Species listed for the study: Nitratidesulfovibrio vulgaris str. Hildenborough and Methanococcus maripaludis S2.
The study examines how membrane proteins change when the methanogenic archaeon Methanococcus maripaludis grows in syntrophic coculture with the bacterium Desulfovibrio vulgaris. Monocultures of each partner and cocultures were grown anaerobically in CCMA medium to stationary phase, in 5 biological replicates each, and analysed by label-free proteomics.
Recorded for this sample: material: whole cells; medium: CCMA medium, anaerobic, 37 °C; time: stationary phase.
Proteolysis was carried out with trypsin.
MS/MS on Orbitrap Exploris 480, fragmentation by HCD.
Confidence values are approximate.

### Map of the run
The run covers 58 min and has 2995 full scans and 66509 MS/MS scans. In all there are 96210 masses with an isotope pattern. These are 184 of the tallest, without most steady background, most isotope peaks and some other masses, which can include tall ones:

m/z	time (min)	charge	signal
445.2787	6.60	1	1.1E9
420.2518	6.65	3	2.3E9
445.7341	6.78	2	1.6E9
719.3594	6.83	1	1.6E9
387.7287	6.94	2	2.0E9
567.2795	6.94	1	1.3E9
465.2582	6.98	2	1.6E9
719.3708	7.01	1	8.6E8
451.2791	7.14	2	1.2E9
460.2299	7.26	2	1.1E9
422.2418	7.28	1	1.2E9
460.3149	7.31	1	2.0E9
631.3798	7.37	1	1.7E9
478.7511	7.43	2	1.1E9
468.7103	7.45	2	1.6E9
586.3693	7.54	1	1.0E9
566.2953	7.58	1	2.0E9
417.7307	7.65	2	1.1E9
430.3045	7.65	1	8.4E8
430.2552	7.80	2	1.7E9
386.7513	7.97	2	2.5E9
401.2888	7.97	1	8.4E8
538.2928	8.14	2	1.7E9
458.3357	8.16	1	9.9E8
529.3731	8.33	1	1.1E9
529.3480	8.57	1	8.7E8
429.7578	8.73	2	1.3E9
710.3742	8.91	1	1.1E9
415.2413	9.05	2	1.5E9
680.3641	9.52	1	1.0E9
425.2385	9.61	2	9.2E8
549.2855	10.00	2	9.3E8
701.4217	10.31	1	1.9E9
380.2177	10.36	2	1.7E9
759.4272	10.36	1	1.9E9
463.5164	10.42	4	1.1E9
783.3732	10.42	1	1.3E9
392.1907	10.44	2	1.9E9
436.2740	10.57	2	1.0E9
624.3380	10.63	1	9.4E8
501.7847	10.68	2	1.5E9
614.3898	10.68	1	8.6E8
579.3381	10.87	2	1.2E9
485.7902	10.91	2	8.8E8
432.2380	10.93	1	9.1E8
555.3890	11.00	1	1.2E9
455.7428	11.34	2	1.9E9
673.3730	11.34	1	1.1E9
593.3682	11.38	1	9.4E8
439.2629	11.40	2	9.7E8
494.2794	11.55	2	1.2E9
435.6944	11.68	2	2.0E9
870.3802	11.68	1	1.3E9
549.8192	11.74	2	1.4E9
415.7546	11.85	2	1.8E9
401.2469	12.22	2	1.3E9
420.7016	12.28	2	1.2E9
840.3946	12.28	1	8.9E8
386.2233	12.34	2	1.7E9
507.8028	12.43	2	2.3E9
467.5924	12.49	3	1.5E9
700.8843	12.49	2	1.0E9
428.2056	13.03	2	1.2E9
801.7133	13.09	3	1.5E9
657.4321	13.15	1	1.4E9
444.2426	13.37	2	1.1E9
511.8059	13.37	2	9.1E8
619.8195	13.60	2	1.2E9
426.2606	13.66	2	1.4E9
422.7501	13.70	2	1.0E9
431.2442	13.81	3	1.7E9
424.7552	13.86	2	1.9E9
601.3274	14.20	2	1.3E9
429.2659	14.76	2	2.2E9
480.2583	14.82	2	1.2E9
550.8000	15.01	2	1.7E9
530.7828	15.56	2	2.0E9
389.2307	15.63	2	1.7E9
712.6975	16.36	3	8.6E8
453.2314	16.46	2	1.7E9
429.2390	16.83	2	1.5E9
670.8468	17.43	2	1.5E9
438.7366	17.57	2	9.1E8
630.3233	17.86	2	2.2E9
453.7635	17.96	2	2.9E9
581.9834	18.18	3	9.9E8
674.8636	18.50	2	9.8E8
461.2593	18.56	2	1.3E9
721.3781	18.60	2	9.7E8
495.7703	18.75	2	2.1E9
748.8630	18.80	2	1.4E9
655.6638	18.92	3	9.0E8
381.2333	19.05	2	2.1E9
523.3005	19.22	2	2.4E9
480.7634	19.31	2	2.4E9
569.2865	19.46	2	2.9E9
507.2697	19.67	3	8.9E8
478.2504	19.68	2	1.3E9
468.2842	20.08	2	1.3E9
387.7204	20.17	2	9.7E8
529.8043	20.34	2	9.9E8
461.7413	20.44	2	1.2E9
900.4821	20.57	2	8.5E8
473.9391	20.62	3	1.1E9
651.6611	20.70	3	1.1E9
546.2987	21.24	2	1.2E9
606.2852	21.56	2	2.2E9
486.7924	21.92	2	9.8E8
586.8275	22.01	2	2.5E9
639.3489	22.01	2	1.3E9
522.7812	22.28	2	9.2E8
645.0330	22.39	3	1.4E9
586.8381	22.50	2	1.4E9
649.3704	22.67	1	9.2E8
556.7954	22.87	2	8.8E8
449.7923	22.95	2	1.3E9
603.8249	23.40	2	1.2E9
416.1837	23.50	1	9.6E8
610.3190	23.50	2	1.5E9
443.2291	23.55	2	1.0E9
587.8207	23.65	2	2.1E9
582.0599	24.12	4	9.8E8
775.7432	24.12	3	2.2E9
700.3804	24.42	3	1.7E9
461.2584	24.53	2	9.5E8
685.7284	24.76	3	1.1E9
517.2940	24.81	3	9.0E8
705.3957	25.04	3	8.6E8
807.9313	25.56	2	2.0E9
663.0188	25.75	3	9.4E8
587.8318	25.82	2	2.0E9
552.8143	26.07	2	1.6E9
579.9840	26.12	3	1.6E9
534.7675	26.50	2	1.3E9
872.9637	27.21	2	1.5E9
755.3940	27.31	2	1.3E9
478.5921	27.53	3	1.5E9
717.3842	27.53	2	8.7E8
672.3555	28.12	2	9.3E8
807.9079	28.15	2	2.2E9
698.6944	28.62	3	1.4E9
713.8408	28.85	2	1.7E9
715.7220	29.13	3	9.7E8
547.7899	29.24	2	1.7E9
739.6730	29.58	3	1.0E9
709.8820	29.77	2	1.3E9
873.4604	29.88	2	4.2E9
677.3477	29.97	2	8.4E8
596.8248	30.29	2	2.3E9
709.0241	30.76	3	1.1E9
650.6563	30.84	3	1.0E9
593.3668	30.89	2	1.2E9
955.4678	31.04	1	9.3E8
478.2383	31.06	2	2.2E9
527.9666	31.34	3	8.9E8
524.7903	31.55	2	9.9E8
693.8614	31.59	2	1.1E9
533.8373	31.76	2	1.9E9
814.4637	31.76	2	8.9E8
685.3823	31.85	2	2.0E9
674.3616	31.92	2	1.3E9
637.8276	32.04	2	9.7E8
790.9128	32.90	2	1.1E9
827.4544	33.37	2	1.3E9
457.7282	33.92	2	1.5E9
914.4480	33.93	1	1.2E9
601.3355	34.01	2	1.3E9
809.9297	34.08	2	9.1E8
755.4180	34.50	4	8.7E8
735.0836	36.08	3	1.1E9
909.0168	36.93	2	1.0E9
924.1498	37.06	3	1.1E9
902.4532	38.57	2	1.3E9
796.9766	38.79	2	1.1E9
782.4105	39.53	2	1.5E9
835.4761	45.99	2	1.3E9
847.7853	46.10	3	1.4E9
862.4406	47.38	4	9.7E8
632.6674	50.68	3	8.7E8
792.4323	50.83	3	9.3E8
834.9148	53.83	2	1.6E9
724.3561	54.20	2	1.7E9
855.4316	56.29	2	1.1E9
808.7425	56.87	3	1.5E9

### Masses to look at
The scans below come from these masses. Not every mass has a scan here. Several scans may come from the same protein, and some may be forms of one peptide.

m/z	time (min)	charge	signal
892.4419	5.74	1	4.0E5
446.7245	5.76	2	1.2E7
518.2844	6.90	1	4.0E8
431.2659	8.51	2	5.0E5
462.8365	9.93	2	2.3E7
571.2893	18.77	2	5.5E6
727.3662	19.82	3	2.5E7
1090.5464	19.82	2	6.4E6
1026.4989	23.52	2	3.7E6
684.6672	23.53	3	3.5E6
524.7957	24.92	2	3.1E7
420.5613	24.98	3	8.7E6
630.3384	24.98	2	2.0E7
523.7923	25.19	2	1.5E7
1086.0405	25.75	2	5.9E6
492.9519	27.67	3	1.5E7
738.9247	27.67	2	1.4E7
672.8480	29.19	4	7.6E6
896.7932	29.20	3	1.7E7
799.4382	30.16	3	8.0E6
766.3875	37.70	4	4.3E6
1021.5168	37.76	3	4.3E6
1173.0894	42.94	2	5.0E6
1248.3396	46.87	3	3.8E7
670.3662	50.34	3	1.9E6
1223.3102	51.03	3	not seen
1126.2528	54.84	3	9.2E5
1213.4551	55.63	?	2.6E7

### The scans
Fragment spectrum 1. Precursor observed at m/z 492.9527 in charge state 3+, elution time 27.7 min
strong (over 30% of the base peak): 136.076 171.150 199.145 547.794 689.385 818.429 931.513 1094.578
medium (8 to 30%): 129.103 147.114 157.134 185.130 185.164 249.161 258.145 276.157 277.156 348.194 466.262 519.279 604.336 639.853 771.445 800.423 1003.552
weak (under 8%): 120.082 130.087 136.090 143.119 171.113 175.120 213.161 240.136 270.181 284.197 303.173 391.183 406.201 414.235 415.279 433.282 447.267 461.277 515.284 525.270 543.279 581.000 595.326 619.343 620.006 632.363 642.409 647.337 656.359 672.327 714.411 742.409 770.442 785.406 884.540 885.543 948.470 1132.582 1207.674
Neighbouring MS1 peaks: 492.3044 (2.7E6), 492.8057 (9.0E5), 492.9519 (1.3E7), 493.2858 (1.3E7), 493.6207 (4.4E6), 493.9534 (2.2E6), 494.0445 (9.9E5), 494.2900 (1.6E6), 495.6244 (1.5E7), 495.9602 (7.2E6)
Potential peptides:
1. VVALYIEGLKDEK	99%
Interpreted peaks: 147.114: y1, 276.157: y2, 391.183: y3, 519.279: y4, 632.363: y5, 689.385: y6, 818.429: y7, 931.513: y8, 466.262: y8++, 1094.578: y9, 547.794: y9++, 1207.674: y10, 604.336: y10++, 639.853: y11++, 199.145: b2, 270.181: b3, 129.103: y1-H2O, 130.087: y1-NH3, 258.145: y2-H2O, 800.423: y7-H2O, 595.326: y10-H2O++, 770.442: b7-H2O, 171.150: a2, 143.119: VA-CO internal, 157.134: AL-CO internal, 171.113: VA internal, 185.130: AL internal, 249.161: LY-CO internal, 277.156: LY internal, 284.197: VAL internal, 348.194: ALY internal, 406.201: YIE internal, 414.235: GLKD internal, 461.277: ALYI internal, 136.076: imm. Y

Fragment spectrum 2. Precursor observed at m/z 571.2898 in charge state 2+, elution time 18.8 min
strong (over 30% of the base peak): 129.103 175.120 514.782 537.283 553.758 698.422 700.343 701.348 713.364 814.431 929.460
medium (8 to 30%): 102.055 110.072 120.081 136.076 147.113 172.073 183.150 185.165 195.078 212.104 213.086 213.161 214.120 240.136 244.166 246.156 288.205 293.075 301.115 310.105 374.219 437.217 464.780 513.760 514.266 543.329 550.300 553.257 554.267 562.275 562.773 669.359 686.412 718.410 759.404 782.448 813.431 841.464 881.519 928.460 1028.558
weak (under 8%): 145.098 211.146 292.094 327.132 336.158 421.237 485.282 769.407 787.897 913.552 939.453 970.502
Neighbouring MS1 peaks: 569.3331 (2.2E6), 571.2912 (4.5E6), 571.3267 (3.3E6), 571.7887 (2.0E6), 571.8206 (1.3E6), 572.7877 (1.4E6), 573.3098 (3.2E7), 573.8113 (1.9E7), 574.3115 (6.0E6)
Potential peptides:
1. NGEKYLFDR	99%
Interpreted peaks: 175.120: y1, 437.217: y3, 550.300: y4, 713.364: y5, 841.464: y6, 421.237: y6++, 970.502: y7, 514.266: y8++, 172.073: b2, 301.115: b3, 562.773: precursor-NH3++, 102.055: imm. E, 120.081: imm. F, 136.076: imm. Y

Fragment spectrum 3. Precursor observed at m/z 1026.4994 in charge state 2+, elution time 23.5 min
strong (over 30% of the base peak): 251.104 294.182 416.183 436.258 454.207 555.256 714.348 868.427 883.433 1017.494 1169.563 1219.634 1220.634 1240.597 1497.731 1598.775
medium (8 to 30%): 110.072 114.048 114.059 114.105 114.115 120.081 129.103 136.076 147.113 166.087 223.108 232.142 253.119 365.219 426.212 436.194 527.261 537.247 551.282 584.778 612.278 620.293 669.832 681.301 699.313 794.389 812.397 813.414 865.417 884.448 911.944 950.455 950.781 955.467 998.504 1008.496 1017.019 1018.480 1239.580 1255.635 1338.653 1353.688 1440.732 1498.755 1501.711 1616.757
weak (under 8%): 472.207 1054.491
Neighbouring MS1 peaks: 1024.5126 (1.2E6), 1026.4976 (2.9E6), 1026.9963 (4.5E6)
Potential peptides:
1. AASSHTGSLAGNNAVYDAAFK	99%
Interpreted peaks: 147.113: y1, 294.182: y2, 365.219: y3, 436.258: y4, 551.282: y5, 714.348: y6, 813.414: y7, 884.448: y8, 998.504: y9, 1169.563: y11, 1240.597: y12, 1353.688: y13, 1440.732: y14, 1497.731: y15, 1598.775: y16, 868.427: y17++, 911.944: y18++, 955.467: y19++, 454.207: b5, 555.256: b6, 612.278: b7, 699.313: b8, 812.397: b9, 883.433: b10, 1054.491: b12, 584.778: b13++, 1239.580: b14, 620.293: b14++, 1338.653: b15, 669.832: b15++, 1501.711: b16, 1616.757: b17, 129.103: y1-H2O, 436.194: b5-H2O, 537.247: b6-H2O, 681.301: b8-H2O, 794.389: b9-H2O, 865.417: b10-H2O, 426.212: a5, 527.261: a6, 1017.494: precursor-H2O++, 110.072: imm. H, 120.081: imm. F, 136.076: imm. Y

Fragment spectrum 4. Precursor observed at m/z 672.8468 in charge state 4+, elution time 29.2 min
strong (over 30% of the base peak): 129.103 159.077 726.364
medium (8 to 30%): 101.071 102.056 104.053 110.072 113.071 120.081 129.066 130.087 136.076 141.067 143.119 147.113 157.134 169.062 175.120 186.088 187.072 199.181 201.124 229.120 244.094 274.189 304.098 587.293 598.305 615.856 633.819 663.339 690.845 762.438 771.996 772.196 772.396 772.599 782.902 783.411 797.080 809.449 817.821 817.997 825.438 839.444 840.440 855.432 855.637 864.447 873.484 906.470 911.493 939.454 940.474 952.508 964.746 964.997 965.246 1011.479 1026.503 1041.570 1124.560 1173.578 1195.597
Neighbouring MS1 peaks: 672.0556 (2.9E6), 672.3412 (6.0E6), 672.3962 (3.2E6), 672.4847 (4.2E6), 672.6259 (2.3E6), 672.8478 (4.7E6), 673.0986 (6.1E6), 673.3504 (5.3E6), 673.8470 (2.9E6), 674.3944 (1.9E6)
Potential peptides:
1. ANNPEKIDELLANANESNSKEFLK	90%
Interpreted peaks: 147.113: y1, 952.508: y8, 1195.597: y10, 598.305: y10++, 633.819: y11++, 690.845: y12++, 726.364: y13++, 782.902: y14++, 839.444: y15++, 797.080: y21+++, 186.088: b2, 1011.479: b9, 1124.560: b10, 129.103: y1-H2O, 130.087: y1-NH3, 169.062: b2-NH3, 102.056: imm. E, 120.081: imm. F

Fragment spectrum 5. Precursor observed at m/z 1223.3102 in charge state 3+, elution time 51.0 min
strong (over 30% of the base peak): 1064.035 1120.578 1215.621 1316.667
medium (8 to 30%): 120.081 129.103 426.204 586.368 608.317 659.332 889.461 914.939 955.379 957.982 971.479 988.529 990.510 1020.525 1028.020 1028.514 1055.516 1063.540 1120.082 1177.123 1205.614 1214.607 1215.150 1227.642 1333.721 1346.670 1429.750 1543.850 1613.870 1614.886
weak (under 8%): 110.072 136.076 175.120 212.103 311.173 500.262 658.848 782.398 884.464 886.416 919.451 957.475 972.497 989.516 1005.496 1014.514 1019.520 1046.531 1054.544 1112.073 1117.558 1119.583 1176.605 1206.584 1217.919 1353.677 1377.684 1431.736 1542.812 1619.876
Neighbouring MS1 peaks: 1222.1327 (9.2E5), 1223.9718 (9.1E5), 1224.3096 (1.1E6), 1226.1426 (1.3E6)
Potential peptides:
1. YKHAFELVENDPNVDGLLAILTPQGMTDALGVAR	90%
Interpreted peaks: 175.120: y1, 586.368: y6, 990.510: y10, 1215.621: y12, 608.317: y12++, 1316.667: y13, 658.848: y13++, 1429.750: y14, 1542.812: y15, 1613.870: y16, 500.262: b4, 889.461: b7, 988.529: b8, 1117.558: b9, 886.416: b15++, 914.939: b16++, 971.479: b17++, 1028.020: b18++, 1063.540: b19++, 1120.082: b20++, 1176.605: b21++, 972.497: y10-H2O, 1214.607: b10-NH3, 1054.544: b19-H2O++, 212.103: PN internal, 311.173: PNV internal, 110.072: imm. H, 120.081: imm. F, 136.076: imm. Y, 1028.514: b18++ M+1, 1064.035: b19++ M+1, 1120.578: b20++ M+1, 1614.886: y16 M+1

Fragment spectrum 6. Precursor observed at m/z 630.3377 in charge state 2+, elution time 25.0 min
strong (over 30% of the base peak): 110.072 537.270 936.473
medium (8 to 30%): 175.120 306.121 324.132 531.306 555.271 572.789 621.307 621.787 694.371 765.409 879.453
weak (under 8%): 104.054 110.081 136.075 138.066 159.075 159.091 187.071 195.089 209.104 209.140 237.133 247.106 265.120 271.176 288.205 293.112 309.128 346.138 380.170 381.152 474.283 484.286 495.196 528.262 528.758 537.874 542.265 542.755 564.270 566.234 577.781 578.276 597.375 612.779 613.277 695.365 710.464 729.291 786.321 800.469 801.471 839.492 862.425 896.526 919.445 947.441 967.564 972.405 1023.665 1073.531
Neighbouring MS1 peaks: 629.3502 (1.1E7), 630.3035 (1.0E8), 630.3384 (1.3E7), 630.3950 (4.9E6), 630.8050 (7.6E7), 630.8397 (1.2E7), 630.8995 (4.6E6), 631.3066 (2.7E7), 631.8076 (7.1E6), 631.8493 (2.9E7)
Potential peptides:
1. EYAGEILHSLK	99%
Interpreted peaks: 484.286: y4, 597.375: y5, 710.464: y6, 839.492: y7, 896.526: y8, 967.564: y9, 293.112: b2, 346.138: b3-H2O, 265.120: a2, 110.072: imm. H, 136.075: imm. Y
Further peaks fit a co-eluting peptide: DAHGNAYGWLR (2+), giving 175.120: y1, 187.071: b2, 288.205: y2, 324.132: b3, 381.152: b4, 474.283: y3, 495.196: b5, 531.306: y4, 566.234: b6, 694.371: y5, 765.409: y6, 786.321: b8, 879.453: y7, 936.473: y8, 972.405: b9, 1073.531: y9

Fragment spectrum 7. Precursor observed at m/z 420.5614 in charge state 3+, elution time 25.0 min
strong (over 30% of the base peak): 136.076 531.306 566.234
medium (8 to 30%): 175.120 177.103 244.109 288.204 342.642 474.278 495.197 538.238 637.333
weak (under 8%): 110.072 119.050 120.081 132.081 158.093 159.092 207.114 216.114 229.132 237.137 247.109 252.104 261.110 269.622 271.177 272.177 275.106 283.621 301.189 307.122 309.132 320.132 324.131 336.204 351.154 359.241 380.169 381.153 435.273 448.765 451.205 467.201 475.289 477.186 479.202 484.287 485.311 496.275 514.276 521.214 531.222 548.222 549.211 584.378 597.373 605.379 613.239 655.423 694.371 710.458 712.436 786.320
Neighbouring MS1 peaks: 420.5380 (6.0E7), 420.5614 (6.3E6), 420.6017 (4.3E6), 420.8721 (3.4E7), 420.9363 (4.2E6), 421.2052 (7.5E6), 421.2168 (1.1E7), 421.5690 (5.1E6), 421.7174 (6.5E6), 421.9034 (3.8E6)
The same neutral mass as scan 6, at another charge and at about the same time. The peaks in common include that scan's y4, y5 and y6.
Potential peptides:
1. EYAGEILHSLK	90%
Interpreted peaks: 484.287: y4, 597.373: y5, 710.458: y6, 448.765: y8++, 275.106: b2-H2O, 110.072: imm. H, 136.076: imm. Y
Further peaks fit a co-eluting peptide: DAHGNAYGWLR (3+), giving 175.120: y1, 288.204: y2, 324.131: b3, 381.153: b4, 495.197: b5, 531.306: y4, 566.234: b6, 694.371: y5, 786.320: b8

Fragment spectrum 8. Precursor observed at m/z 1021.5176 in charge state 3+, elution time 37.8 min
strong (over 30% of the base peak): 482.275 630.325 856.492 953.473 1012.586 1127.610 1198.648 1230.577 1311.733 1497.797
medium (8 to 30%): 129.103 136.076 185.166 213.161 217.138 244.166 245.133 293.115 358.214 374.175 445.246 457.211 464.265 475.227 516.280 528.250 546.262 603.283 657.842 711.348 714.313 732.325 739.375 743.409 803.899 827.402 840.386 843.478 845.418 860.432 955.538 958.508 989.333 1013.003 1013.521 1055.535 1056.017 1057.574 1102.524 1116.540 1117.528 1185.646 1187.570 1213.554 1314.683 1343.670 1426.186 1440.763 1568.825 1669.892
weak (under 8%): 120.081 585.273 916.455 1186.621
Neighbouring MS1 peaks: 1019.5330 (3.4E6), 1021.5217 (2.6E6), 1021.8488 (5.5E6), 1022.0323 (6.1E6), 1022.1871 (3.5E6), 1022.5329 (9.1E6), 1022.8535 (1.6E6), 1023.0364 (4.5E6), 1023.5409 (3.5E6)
Potential peptides:
1. IVSMGNKIDVQEYELLNYLENDPHTK	99%
Interpreted peaks: 482.275: y4, 711.348: y6, 840.386: y7, 953.473: y8, 1116.540: y9, 1230.577: y10, 1343.670: y11, 213.161: b2, 843.478: b8, 958.508: b9, 1057.574: b10, 1185.646: b11, 1314.683: b12, 657.842: b12++, 739.375: b13++, 803.899: b14++, 860.432: b15++, 1055.535: b18++, 129.103: y1-H2O, 464.265: y4-H2O, 1213.554: y10-NH3, 585.273: b6-NH3, 185.166: a2, 136.076: imm. Y
Further peaks fit a co-eluting peptide: MLETAGEIADGVLINASNPK (2+), giving 244.166: y2, 245.133: b2, 374.175: b3, 445.246: y4, 475.227: b4, 516.280: y5, 546.262: b5, 603.283: b6, 630.325: y6, 732.325: b7, 743.409: y7, 845.418: b8, 856.492: y8, 916.455: b9, 1012.586: y10, 1127.610: y11, 1187.570: b12, 1198.648: y12, 1311.733: y13, 1497.797: y15, 1669.892: y17

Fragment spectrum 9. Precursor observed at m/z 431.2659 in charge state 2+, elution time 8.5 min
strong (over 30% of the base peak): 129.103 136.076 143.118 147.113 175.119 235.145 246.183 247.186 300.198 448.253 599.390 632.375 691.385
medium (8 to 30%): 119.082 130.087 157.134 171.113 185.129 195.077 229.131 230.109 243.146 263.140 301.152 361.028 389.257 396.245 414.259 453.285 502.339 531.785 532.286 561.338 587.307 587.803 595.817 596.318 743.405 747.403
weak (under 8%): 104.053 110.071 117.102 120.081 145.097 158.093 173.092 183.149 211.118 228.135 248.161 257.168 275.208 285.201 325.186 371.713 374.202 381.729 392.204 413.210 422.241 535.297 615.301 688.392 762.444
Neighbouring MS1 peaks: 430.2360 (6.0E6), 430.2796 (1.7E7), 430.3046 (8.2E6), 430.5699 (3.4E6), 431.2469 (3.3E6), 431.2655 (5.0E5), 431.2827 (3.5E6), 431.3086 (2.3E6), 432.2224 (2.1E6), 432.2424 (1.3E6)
Potential peptides:
1. VYPINKK	99%
Interpreted peaks: 147.113: y1, 275.208: y2, 389.257: y3, 502.339: y4, 599.390: y5, 300.198: y5++, 762.444: y6, 381.729: y6++, 263.140: b2, 587.307: b5, 129.103: y1-H2O, 130.087: y1-NH3, 235.145: a2, 325.186: PIN internal, 453.285: PINK internal, 136.076: imm. Y
Further peaks fit a co-eluting peptide: TQAITTAR (2+), giving 175.119: y1, 301.152: b3, 448.253: y4, 561.338: y5, 632.375: y6

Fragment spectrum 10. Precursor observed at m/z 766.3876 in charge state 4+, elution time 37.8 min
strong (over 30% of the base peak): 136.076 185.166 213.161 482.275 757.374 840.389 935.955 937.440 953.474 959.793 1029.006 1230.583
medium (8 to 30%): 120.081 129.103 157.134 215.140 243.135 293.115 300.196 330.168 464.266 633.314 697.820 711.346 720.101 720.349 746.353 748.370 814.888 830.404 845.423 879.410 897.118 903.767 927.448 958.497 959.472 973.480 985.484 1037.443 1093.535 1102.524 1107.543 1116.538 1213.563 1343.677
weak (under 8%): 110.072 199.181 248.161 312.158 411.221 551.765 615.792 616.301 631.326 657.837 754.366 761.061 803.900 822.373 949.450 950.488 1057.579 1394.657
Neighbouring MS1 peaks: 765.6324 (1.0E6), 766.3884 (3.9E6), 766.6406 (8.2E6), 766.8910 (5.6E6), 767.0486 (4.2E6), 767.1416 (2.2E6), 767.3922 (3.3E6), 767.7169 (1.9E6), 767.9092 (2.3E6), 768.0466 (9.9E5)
The same neutral mass as scan 8, at another charge and at about the same time. Recurring here: that scan's b14++, y4, y6, y7, y8, y9, y10 and y11.
Potential peptides:
1. IVSMGNKIDVQEYELLNYLENDPHTK	99%
Interpreted peaks: 248.161: y2, 482.275: y4, 711.346: y6, 840.389: y7, 953.474: y8, 1116.538: y9, 1230.583: y10, 615.792: y10++, 1343.677: y11, 213.161: b2, 300.196: b3, 958.497: b9, 1057.579: b10, 657.837: b12++, 803.900: b14++, 129.103: y1-H2O, 464.266: y4-H2O, 822.373: y7-H2O, 1213.563: y10-NH3, 185.166: a2, 215.140: EL-CO internal, 243.135: EL internal, 293.115: EY internal, 110.072: imm. H, 136.076: imm. Y

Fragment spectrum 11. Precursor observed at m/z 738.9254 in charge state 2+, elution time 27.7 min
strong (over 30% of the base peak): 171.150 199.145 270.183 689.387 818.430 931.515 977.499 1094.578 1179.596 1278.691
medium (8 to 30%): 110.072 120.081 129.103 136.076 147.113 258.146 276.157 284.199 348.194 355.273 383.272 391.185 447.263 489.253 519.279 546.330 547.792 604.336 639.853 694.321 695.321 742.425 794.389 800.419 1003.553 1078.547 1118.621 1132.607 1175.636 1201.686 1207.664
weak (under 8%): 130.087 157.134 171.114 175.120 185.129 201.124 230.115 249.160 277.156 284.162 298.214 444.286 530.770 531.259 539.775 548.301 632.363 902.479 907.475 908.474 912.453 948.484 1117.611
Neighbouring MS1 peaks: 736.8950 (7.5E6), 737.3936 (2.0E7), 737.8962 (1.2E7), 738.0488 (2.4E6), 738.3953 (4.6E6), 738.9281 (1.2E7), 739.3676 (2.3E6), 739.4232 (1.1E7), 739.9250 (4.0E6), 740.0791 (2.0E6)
The same neutral mass as scan 1, at another charge and at about the same time. Shared peaks include scan 1's y6, y7, y8, y9, y9++, y10, y10++ and y11++.
Potential peptides:
1. VVALYIEGLKDEK	99%
Interpreted peaks: 147.113: y1, 276.157: y2, 391.185: y3, 519.279: y4, 632.363: y5, 689.387: y6, 818.430: y7, 931.515: y8, 1094.578: y9, 547.792: y9++, 1207.664: y10, 604.336: y10++, 1278.691: y11, 639.853: y11++, 199.145: b2, 270.183: b3, 546.330: b5, 1201.686: b11, 129.103: y1-H2O, 130.087: y1-NH3, 258.146: y2-H2O, 800.419: y7-H2O, 171.150: a2, 157.134: AL-CO internal, 171.114: VA internal, 185.129: AL internal, 249.160: LY-CO internal, 277.156: LY internal, 284.199: VAL internal, 348.194: ALY internal, 447.263: VALY internal, 136.076: imm. Y

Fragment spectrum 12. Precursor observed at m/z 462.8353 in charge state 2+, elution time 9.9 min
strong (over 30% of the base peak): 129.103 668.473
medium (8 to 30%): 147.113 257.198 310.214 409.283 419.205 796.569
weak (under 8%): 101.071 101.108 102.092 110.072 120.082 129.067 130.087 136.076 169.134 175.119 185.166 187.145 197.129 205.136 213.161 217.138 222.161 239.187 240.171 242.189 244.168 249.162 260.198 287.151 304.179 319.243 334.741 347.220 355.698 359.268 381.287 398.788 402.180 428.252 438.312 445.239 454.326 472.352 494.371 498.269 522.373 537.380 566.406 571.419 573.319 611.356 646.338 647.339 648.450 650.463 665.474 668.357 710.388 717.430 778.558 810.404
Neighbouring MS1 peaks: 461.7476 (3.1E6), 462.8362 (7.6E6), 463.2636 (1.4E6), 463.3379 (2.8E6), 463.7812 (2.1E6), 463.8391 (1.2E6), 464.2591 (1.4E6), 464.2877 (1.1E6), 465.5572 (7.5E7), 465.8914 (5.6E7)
Potential peptides:
1. KKPVIVLK	99%
Interpreted peaks: 147.113: y1, 260.198: y2, 359.268: y3, 472.352: y4, 571.419: y5, 668.473: y6, 334.741: y6++, 796.569: y7, 398.788: y7++, 257.198: b2, 566.406: b5, 665.474: b6, 778.558: b7, 129.103: y1-H2O, 130.087: y1-NH3, 242.189: y2-H2O, 239.187: b2-H2O, 240.171: b2-NH3, 648.450: b6-NH3, 101.108: a1, 454.326: precursor-NH3++, 169.134: PV-CO internal, 185.166: VI-CO internal, 197.129: PV internal, 213.161: VI internal, 310.214: PVI internal, 409.283: PVIV internal, 438.312: KPVI internal

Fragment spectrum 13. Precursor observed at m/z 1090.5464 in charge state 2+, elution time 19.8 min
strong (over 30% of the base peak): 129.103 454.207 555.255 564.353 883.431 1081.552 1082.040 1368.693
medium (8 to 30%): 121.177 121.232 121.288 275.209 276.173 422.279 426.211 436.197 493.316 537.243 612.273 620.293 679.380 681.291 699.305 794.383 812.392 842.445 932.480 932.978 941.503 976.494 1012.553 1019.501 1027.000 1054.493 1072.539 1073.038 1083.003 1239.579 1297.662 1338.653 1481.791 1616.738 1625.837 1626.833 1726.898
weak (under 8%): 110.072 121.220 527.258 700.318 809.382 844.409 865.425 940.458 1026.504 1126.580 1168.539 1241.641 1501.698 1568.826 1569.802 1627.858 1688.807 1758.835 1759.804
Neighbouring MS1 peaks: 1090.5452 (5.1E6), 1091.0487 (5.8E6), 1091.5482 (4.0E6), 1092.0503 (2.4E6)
Compared with scan 3, the neutral mass is about 128.09 Da heavier. Recurring here: scan 3's b9, b10, b12, b14, b14++, b15, b16 and b17. Moved by the same mass: that scan's y1 to 275.209 (y2 here), y2 to 422.279 (y3 here), y3 to 493.316 (y4 here), y4 to 564.353 (y5 here), y5 to 679.380 (y6 here).
Potential peptides:
1. AASSHTGSLAGNNAVYDAAFKK	99%
Interpreted peaks: 275.209: y2, 422.279: y3, 493.316: y4, 564.353: y5, 679.380: y6, 842.445: y7, 941.503: y8, 1012.553: y9, 1126.580: y10, 1297.662: y12, 1368.693: y13, 1481.791: y14, 1568.826: y15, 1625.837: y16, 1726.898: y17, 932.480: y18++, 1019.501: y20++, 454.207: b5, 555.255: b6, 612.273: b7, 699.305: b8, 812.392: b9, 883.431: b10, 940.458: b11, 1054.493: b12, 1168.539: b13, 1239.579: b14, 620.293: b14++, 1338.653: b15, 1501.698: b16, 1616.738: b17, 1758.835: b19, 129.103: y1-H2O, 436.197: b5-H2O, 537.243: b6-H2O, 681.291: b8-H2O, 794.383: b9-H2O, 865.425: b10-H2O, 426.211: a5, 527.258: a6, 1026.504: a12, 1081.552: precursor-H2O++, 1082.040: precursor-NH3++, 276.173: FK internal, 110.072: imm. H, 932.978: y18++ M+1, 1626.833: y16 M+1

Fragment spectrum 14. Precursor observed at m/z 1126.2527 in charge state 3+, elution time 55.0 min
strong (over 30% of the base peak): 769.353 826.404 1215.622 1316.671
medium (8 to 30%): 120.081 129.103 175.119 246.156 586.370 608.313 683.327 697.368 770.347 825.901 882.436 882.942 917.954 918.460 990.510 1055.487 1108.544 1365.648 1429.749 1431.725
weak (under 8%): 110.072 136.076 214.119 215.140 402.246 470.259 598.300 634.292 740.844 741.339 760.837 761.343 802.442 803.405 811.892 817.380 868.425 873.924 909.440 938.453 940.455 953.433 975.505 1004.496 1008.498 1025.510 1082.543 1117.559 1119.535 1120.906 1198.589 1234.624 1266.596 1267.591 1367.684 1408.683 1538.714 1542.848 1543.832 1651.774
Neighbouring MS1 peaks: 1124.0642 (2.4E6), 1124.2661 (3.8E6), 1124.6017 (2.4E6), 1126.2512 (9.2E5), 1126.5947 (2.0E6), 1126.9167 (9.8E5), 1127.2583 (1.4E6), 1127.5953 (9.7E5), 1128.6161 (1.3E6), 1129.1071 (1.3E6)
Relative to scan 5, the neutral mass is about 291.17 Da lighter. The peaks in common include scan 5's y1, y6, y10, y12, y12++, y13 and y14. Moved by the same mass, divided by the ion's charge: that scan's b7 to 598.300 (b5 here), b8 to 697.368 (b6 here), b9 to 826.404 (b7 here), b15++ to 740.844 (b13++ here), b16++ to 769.353 (b14++ here).
Potential peptides:
1. HAFELVENDPNVDGLLAILTPQGMTDALGVAR	99%
Interpreted peaks: 175.119: y1, 246.156: y2, 402.246: y4, 586.370: y6, 802.442: y8, 990.510: y10, 1215.622: y12, 608.313: y12++, 1316.671: y13, 1429.749: y14, 1542.848: y15, 598.300: b5, 697.368: b6, 826.404: b7, 940.455: b8, 1055.487: b9, 1266.596: b11, 1365.648: b12, 683.327: b12++, 740.844: b13++, 769.353: b14++, 825.901: b15++, 882.436: b16++, 917.954: b17++, 1431.725: b27++, 1198.589: y12-NH3, 760.837: b14-NH3++, 817.380: b15-NH3++, 873.924: b16-NH3++, 909.440: b17-NH3++, 214.119: NV internal, 215.140: LT internal, 110.072: imm. H, 120.081: imm. F, 741.339: b13++ M+1, 761.343: b14-NH3++ M+1, 882.942: b16++ M+1, 918.460: b17++ M+1, 1267.591: b11 M+1

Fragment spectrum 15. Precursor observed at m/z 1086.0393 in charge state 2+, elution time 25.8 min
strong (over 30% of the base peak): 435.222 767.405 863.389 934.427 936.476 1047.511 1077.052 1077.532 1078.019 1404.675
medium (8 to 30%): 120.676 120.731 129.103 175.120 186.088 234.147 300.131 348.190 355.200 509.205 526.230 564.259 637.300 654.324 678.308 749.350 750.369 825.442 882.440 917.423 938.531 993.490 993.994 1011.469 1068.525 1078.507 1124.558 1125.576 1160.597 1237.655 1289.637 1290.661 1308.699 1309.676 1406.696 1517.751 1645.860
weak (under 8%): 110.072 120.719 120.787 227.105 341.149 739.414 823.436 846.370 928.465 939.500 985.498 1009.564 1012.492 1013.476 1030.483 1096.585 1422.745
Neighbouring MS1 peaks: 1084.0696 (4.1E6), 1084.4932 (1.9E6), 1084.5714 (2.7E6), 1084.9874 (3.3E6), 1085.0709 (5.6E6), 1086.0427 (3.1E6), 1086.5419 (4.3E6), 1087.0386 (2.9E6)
Relative to scan 4, this peptide measures about 517.29 Da lighter. Shared peaks include that scan's b2, b9 and b10. Moved by the same mass: that scan's y8 to 435.222 (y4 here), y10 to 678.308 (y6 here).
Potential peptides:
1. ANNPEKIDELLANANESNSK	99%
Interpreted peaks: 234.147: y2, 348.190: y3, 435.222: y4, 564.259: y5, 678.308: y6, 749.350: y7, 863.389: y8, 934.427: y9, 1047.511: y10, 1160.597: y11, 1289.637: y12, 1404.675: y13, 1517.751: y14, 1645.860: y15, 823.436: y15++, 936.476: y17++, 993.490: y18++, 186.088: b2, 300.131: b3, 526.230: b5, 654.324: b6, 767.405: b7, 882.440: b8, 1011.469: b9, 1124.558: b10, 1237.655: b11, 1308.699: b12, 1422.745: b13, 129.103: y1-H2O, 846.370: y8-NH3, 1030.483: y10-NH3, 509.205: b5-NH3, 637.300: b6-NH3, 750.369: b7-NH3, 1290.661: b12-H2O, 739.414: a7, 1077.052: precursor-H2O++, 1077.532: precursor-NH3++, 227.105: PE internal, 341.149: NPE internal, 355.200: PEK internal, 993.994: y18++ M+1

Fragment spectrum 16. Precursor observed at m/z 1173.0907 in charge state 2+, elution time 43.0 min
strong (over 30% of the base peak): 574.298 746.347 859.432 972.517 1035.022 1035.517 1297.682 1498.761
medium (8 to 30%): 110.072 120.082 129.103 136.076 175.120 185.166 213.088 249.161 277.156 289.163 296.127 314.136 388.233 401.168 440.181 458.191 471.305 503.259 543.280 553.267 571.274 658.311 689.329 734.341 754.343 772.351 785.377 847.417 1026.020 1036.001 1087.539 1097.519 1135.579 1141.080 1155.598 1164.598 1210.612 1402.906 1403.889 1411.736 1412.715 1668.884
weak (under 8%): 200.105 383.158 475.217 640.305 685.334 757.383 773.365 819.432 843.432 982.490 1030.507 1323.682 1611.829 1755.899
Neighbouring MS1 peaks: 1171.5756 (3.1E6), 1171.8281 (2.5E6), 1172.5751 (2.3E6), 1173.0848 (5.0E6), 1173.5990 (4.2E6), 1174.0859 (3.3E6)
Potential peptides:
1. YLPDTSGISNPLDLIGDADVNR	99%
Interpreted peaks: 175.120: y1, 289.163: y2, 388.233: y3, 503.259: y4, 574.298: y5, 689.329: y6, 746.347: y7, 859.432: y8, 972.517: y9, 1087.539: y10, 1297.682: y12, 1411.736: y13, 1498.761: y14, 1755.899: y17, 1035.022: y20++, 277.156: b2, 734.341: b7, 847.417: b8, 1026.020: y20-H2O++, 249.161: a2, 819.432: a8, 213.088: PD internal, 296.127: PDT-H2O internal, 314.136: PDT internal, 401.168: PDTS internal, 458.191: PDTSG internal, 571.274: PDTSGI internal, 136.076: imm. Y, 1035.517: y20++ M+1

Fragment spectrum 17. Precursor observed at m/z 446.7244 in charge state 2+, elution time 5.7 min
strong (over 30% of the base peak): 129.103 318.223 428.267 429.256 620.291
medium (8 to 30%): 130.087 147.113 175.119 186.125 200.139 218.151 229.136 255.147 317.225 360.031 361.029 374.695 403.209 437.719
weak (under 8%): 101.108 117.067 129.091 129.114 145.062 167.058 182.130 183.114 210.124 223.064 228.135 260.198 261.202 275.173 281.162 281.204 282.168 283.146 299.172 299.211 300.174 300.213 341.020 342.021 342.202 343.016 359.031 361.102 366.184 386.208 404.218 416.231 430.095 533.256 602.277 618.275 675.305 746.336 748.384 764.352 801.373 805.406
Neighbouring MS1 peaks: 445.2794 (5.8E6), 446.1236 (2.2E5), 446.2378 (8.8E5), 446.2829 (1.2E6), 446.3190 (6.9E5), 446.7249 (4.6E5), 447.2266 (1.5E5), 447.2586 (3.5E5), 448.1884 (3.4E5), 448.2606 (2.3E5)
Potential peptides:
1. SGKSEEGAK	99%
Interpreted peaks: 147.113: y1, 218.151: y2, 275.173: y3, 404.218: y4, 533.256: y5, 620.291: y6, 748.384: y7, 374.695: y7++, 805.406: y8, 403.209: y8++, 145.062: b2, 618.275: b6, 675.305: b7, 746.336: b8, 129.103: y1-H2O, 130.087: y1-NH3, 200.139: y2-H2O, 386.208: y4-H2O, 602.277: y6-H2O, 366.184: y7-NH3++, 255.147: b3-H2O, 117.067: a2, 437.719: precursor-H2O++, 101.108: imm. K

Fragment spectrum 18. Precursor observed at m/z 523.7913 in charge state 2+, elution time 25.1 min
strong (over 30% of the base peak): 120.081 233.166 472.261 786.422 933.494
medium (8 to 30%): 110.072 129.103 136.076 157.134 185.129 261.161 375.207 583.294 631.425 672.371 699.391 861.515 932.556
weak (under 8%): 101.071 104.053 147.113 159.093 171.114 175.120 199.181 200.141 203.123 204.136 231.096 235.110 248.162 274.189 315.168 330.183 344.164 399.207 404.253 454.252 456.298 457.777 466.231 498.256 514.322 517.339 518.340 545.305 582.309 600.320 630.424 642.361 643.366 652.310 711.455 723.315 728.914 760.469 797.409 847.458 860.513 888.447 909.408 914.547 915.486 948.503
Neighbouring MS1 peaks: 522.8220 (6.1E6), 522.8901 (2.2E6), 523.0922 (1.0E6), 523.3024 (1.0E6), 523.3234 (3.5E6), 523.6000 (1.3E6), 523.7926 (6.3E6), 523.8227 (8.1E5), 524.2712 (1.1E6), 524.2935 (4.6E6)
Potential peptides:
1. IFSVQPPMK	99%
Interpreted peaks: 147.113: y1, 375.207: y3, 472.261: y4, 600.320: y5, 699.391: y6, 786.422: y7, 933.494: y8, 261.161: b2, 672.371: b6, 129.103: y1-H2O, 454.252: y4-H2O, 583.294: y5-NH3, 915.486: y8-H2O, 330.183: b3-H2O, 233.166: a2, 235.110: FS internal, 315.168: SVQ internal, 101.071: imm. Q, 104.053: imm. M, 120.081: imm. F
Further peaks fit a co-eluting peptide: IATELLGVTK (2+), giving 185.129: b2, 248.162: y2, 404.253: y4, 517.339: y5, 630.424: y6, 860.513: y8

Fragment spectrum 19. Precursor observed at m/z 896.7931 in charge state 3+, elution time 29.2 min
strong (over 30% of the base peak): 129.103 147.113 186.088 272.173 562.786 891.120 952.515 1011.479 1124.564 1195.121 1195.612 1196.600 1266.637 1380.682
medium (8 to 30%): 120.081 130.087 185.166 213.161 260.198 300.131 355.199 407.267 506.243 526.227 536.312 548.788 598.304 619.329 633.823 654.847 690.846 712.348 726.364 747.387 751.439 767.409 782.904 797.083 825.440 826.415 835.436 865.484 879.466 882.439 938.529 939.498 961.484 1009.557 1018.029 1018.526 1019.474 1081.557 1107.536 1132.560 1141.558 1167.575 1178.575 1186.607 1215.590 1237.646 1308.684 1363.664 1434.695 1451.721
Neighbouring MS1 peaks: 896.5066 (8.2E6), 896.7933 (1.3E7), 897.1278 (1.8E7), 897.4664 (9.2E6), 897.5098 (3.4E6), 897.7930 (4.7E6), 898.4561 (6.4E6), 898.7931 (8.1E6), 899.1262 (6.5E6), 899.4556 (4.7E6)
The same neutral mass as scan 4, in a different charge state and at about the same time. The peaks in common include that scan's y8, y10, y10++, y11++, y12++, y13++, y14++ and y21+++.
Potential peptides:
1. ANNPEKIDELLANANESNSKEFLK	99%
Interpreted peaks: 147.113: y1, 260.198: y2, 407.267: y3, 536.312: y4, 751.439: y6, 865.484: y7, 952.515: y8, 1081.557: y9, 1195.612: y10, 598.304: y10++, 1266.637: y11, 633.823: y11++, 1380.682: y12, 690.846: y12++, 1451.721: y13, 726.364: y13++, 782.904: y14++, 961.484: y17++, 1018.029: y18++, 1195.121: y21++, 797.083: y21+++, 186.088: b2, 300.131: b3, 526.227: b5, 767.409: b7, 882.439: b8, 1011.479: b9, 506.243: b9++, 1124.564: b10, 562.786: b10++, 1237.646: b11, 619.329: b11++, 1308.684: b12, 654.847: b12++, 747.387: b14++, 1141.558: b21++, 129.103: y1-H2O, 130.087: y1-NH3, 1178.575: y10-NH3, 1363.664: y12-NH3, 1434.695: y13-NH3, 1186.607: y21-NH3++, 1107.536: b10-NH3, 891.120: precursor-NH3+++, 355.199: PEK internal, 120.081: imm. F, 1018.526: y18++ M+1

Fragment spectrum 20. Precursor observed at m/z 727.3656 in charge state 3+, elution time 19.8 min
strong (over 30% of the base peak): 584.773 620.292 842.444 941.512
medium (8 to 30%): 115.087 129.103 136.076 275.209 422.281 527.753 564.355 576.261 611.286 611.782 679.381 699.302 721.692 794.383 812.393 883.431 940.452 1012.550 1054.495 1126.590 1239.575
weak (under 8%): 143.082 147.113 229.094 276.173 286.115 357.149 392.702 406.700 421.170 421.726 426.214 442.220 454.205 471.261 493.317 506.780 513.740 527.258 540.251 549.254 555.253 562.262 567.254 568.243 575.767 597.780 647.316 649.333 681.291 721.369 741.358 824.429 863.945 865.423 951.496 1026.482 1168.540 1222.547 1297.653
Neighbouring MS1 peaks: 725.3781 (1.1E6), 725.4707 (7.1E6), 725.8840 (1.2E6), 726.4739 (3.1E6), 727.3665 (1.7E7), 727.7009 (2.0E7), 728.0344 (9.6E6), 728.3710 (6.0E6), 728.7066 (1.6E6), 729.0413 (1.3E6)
The same neutral mass as scan 13, at another charge and at about the same time. The peaks in common include scan 13's y4, y5, y6, y7, y8, y9, y10 and y12.
Potential peptides:
1. AASSHTGSLAGNNAVYDAAFKK	99%
Interpreted peaks: 147.113: y1, 275.209: y2, 422.281: y3, 493.317: y4, 564.355: y5, 679.381: y6, 842.444: y7, 421.726: y7++, 941.512: y8, 471.261: y8++, 1012.550: y9, 506.780: y9++, 1126.590: y10, 1297.653: y12, 649.333: y12++, 863.945: y17++, 143.082: b2, 454.205: b5, 555.253: b6, 699.302: b8, 812.393: b9, 406.700: b9++, 883.431: b10, 442.220: b10++, 940.452: b11, 1054.495: b12, 527.753: b12++, 1168.540: b13, 584.773: b13++, 1239.575: b14, 620.292: b14++, 129.103: y1-H2O, 824.429: y7-H2O, 794.383: b9-H2O, 865.423: b10-H2O, 575.767: b13-H2O++, 576.261: b13-NH3++, 1222.547: b14-NH3, 611.286: b14-H2O++, 611.782: b14-NH3++, 115.087: a2, 426.214: a5, 527.258: a6, 721.369: precursor-H2O+++, 721.692: precursor-NH3+++, 229.094: NN internal, 276.173: FK internal, 286.115: GNN internal, 421.170: YDAA internal, 136.076: imm. Y

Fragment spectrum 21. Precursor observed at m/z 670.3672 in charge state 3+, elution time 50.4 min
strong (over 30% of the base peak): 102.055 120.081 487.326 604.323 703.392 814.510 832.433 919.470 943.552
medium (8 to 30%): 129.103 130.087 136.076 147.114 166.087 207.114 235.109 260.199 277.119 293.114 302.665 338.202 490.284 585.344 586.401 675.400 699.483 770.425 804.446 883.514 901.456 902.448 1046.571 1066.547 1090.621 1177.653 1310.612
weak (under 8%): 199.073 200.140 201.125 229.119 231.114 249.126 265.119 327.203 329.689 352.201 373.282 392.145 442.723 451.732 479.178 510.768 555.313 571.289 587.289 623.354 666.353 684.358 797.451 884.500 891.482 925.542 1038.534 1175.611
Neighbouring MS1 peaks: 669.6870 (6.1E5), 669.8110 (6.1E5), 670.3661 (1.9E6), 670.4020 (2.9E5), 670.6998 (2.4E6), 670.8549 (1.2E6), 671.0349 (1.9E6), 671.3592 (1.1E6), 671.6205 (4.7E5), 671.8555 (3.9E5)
Potential peptides:
1. SRVFNVESFEDLVNLLK	99%
Interpreted peaks: 147.114: y1, 260.199: y2, 373.282: y3, 487.326: y4, 586.401: y5, 699.483: y6, 814.510: y7, 943.552: y8, 1090.621: y9, 1177.653: y10, 490.284: b4, 604.323: b5, 302.665: b5++, 703.392: b6, 352.201: b6++, 832.433: b7, 919.470: b8, 1066.547: b9, 1310.612: b11, 129.103: y1-H2O, 130.087: y1-NH3, 925.542: y8-H2O, 901.456: b8-H2O, 902.448: b8-NH3, 675.400: a6, 804.446: a7, 201.125: VE-CO internal, 207.114: SF-CO internal, 229.119: VE internal, 235.109: SF internal, 249.126: FE-CO internal, 277.119: FE internal, 327.203: LVN internal, 392.145: FED internal, 479.178: SFED internal, 102.055: imm. E, 120.081: imm. F

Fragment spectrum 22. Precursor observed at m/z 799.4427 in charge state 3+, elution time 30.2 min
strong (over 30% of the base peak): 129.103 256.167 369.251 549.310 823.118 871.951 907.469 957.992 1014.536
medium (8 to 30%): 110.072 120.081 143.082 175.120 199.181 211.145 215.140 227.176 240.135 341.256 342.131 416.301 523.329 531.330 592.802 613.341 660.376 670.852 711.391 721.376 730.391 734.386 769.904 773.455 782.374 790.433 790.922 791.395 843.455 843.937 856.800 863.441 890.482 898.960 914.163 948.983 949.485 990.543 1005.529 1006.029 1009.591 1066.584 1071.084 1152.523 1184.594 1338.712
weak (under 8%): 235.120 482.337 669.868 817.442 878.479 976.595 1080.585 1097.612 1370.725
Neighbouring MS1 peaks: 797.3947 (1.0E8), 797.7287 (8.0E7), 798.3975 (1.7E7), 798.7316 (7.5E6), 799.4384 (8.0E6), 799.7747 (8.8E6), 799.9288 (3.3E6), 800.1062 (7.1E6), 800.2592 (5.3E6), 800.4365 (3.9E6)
Potential peptides:
1. AAIIITAGFAETNNHVLEDRLK	99%
Interpreted peaks: 416.301: y3, 531.330: y4, 660.376: y5, 773.455: y6, 1009.591: y8, 1338.712: y11, 669.868: y11++, 734.386: y12++, 769.904: y13++, 871.951: y15++, 907.469: y16++, 957.992: y17++, 1014.536: y18++, 1071.084: y19++, 143.082: b2, 256.167: b3, 369.251: b4, 482.337: b5, 129.103: y1-H2O, 863.441: y15-NH3++, 898.960: y16-NH3++, 948.983: y17-H2O++, 949.485: y17-NH3++, 1005.529: y18-H2O++, 1006.029: y18-NH3++, 341.256: a4, 199.181: II-CO internal, 215.140: IT internal, 227.176: II internal, 110.072: imm. H, 120.081: imm. F

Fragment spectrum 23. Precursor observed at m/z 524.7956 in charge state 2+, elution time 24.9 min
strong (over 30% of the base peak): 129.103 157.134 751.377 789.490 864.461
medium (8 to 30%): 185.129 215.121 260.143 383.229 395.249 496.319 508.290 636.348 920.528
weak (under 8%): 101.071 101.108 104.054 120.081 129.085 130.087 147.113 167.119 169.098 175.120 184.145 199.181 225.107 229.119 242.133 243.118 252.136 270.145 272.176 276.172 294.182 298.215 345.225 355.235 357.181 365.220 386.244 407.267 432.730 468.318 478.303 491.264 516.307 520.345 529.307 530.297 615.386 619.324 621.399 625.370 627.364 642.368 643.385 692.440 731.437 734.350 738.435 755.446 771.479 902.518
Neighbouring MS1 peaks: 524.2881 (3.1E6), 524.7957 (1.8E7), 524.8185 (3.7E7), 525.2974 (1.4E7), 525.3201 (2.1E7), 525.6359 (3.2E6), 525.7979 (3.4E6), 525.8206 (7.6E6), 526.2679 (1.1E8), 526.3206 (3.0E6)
Potential peptides:
1. AIIDQYGIR	99%
Interpreted peaks: 175.120: y1, 345.225: y3, 508.290: y4, 636.348: y5, 751.377: y6, 864.461: y7, 432.730: y7++, 185.129: b2, 298.215: b3, 491.264: y4-NH3, 619.324: y5-NH3, 734.350: y6-NH3, 167.119: b2-H2O, 157.134: a2, 357.181: IDQ internal, 101.071: imm. Q
Further peaks fit a co-eluting peptide: KMPATILFK (2+), giving 147.113: y1, 260.143: b2, 294.182: y2, 407.267: y3, 621.399: y5, 642.368: b6, 692.440: y6, 789.490: y7, 902.518: b8, 920.528: y8

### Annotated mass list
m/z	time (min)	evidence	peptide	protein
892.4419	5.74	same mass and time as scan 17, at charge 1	SGKSEEGAK	acd
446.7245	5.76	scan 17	SGKSEEGAK	acd
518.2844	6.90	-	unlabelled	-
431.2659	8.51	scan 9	VYPINKK	acd
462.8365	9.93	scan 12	KKPVIVLK	acd
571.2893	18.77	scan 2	NGEKYLFDR	acd
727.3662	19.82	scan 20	AASSHTGSLAGNNAVYDAAFKK	acd
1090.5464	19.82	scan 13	AASSHTGSLAGNNAVYDAAFKK	acd
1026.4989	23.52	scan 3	AASSHTGSLAGNNAVYDAAFK	acd
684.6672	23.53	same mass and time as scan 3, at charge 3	AASSHTGSLAGNNAVYDAAFK	acd
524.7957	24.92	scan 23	AIIDQYGIR	acd
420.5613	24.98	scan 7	EYAGEILHSLK	acd
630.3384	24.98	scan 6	EYAGEILHSLK	acd
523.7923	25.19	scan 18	IFSVQPPMK	acd
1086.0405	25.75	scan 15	ANNPEKIDELLANANESNSK	acd
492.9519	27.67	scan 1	VVALYIEGLKDEK	acd
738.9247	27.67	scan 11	VVALYIEGLKDEK	acd
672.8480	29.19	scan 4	ANNPEKIDELLANANESNSKEFLK	acd
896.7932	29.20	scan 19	ANNPEKIDELLANANESNSKEFLK	acd
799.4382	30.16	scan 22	AAIIITAGFAETNNHVLEDRLK	acd
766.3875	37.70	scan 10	IVSMGNKIDVQEYELLNYLENDPHTK	acd
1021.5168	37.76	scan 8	IVSMGNKIDVQEYELLNYLENDPHTK	acd
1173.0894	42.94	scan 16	YLPDTSGISNPLDLIGDADVNR	acd
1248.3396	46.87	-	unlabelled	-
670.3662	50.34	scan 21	SRVFNVESFEDLVNLLK	acd
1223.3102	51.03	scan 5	YKHAFELVENDPNVDGLLAILTPQGMTDALGVAR	acd
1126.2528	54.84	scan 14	HAFELVENDPNVDGLLAILTPQGMTDALGVAR	acd
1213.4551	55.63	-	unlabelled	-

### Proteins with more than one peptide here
- Scans 1, 2, 3, 4, 5, 6, 7, 8, 9, 10, 11, 12, 13, 14, 15, 16, 17, 18, 19, 20, 21, 22 and 23: 18 peptides of acetate--CoA ligase (ADP-forming) (acd, Q6M0L7, Methanococcus maripaludis). These scans cover residues 43-49, 95-125, 182-220, 231-295, 337-392, 476-499, 562-570 and 629-639 of its 702 residues.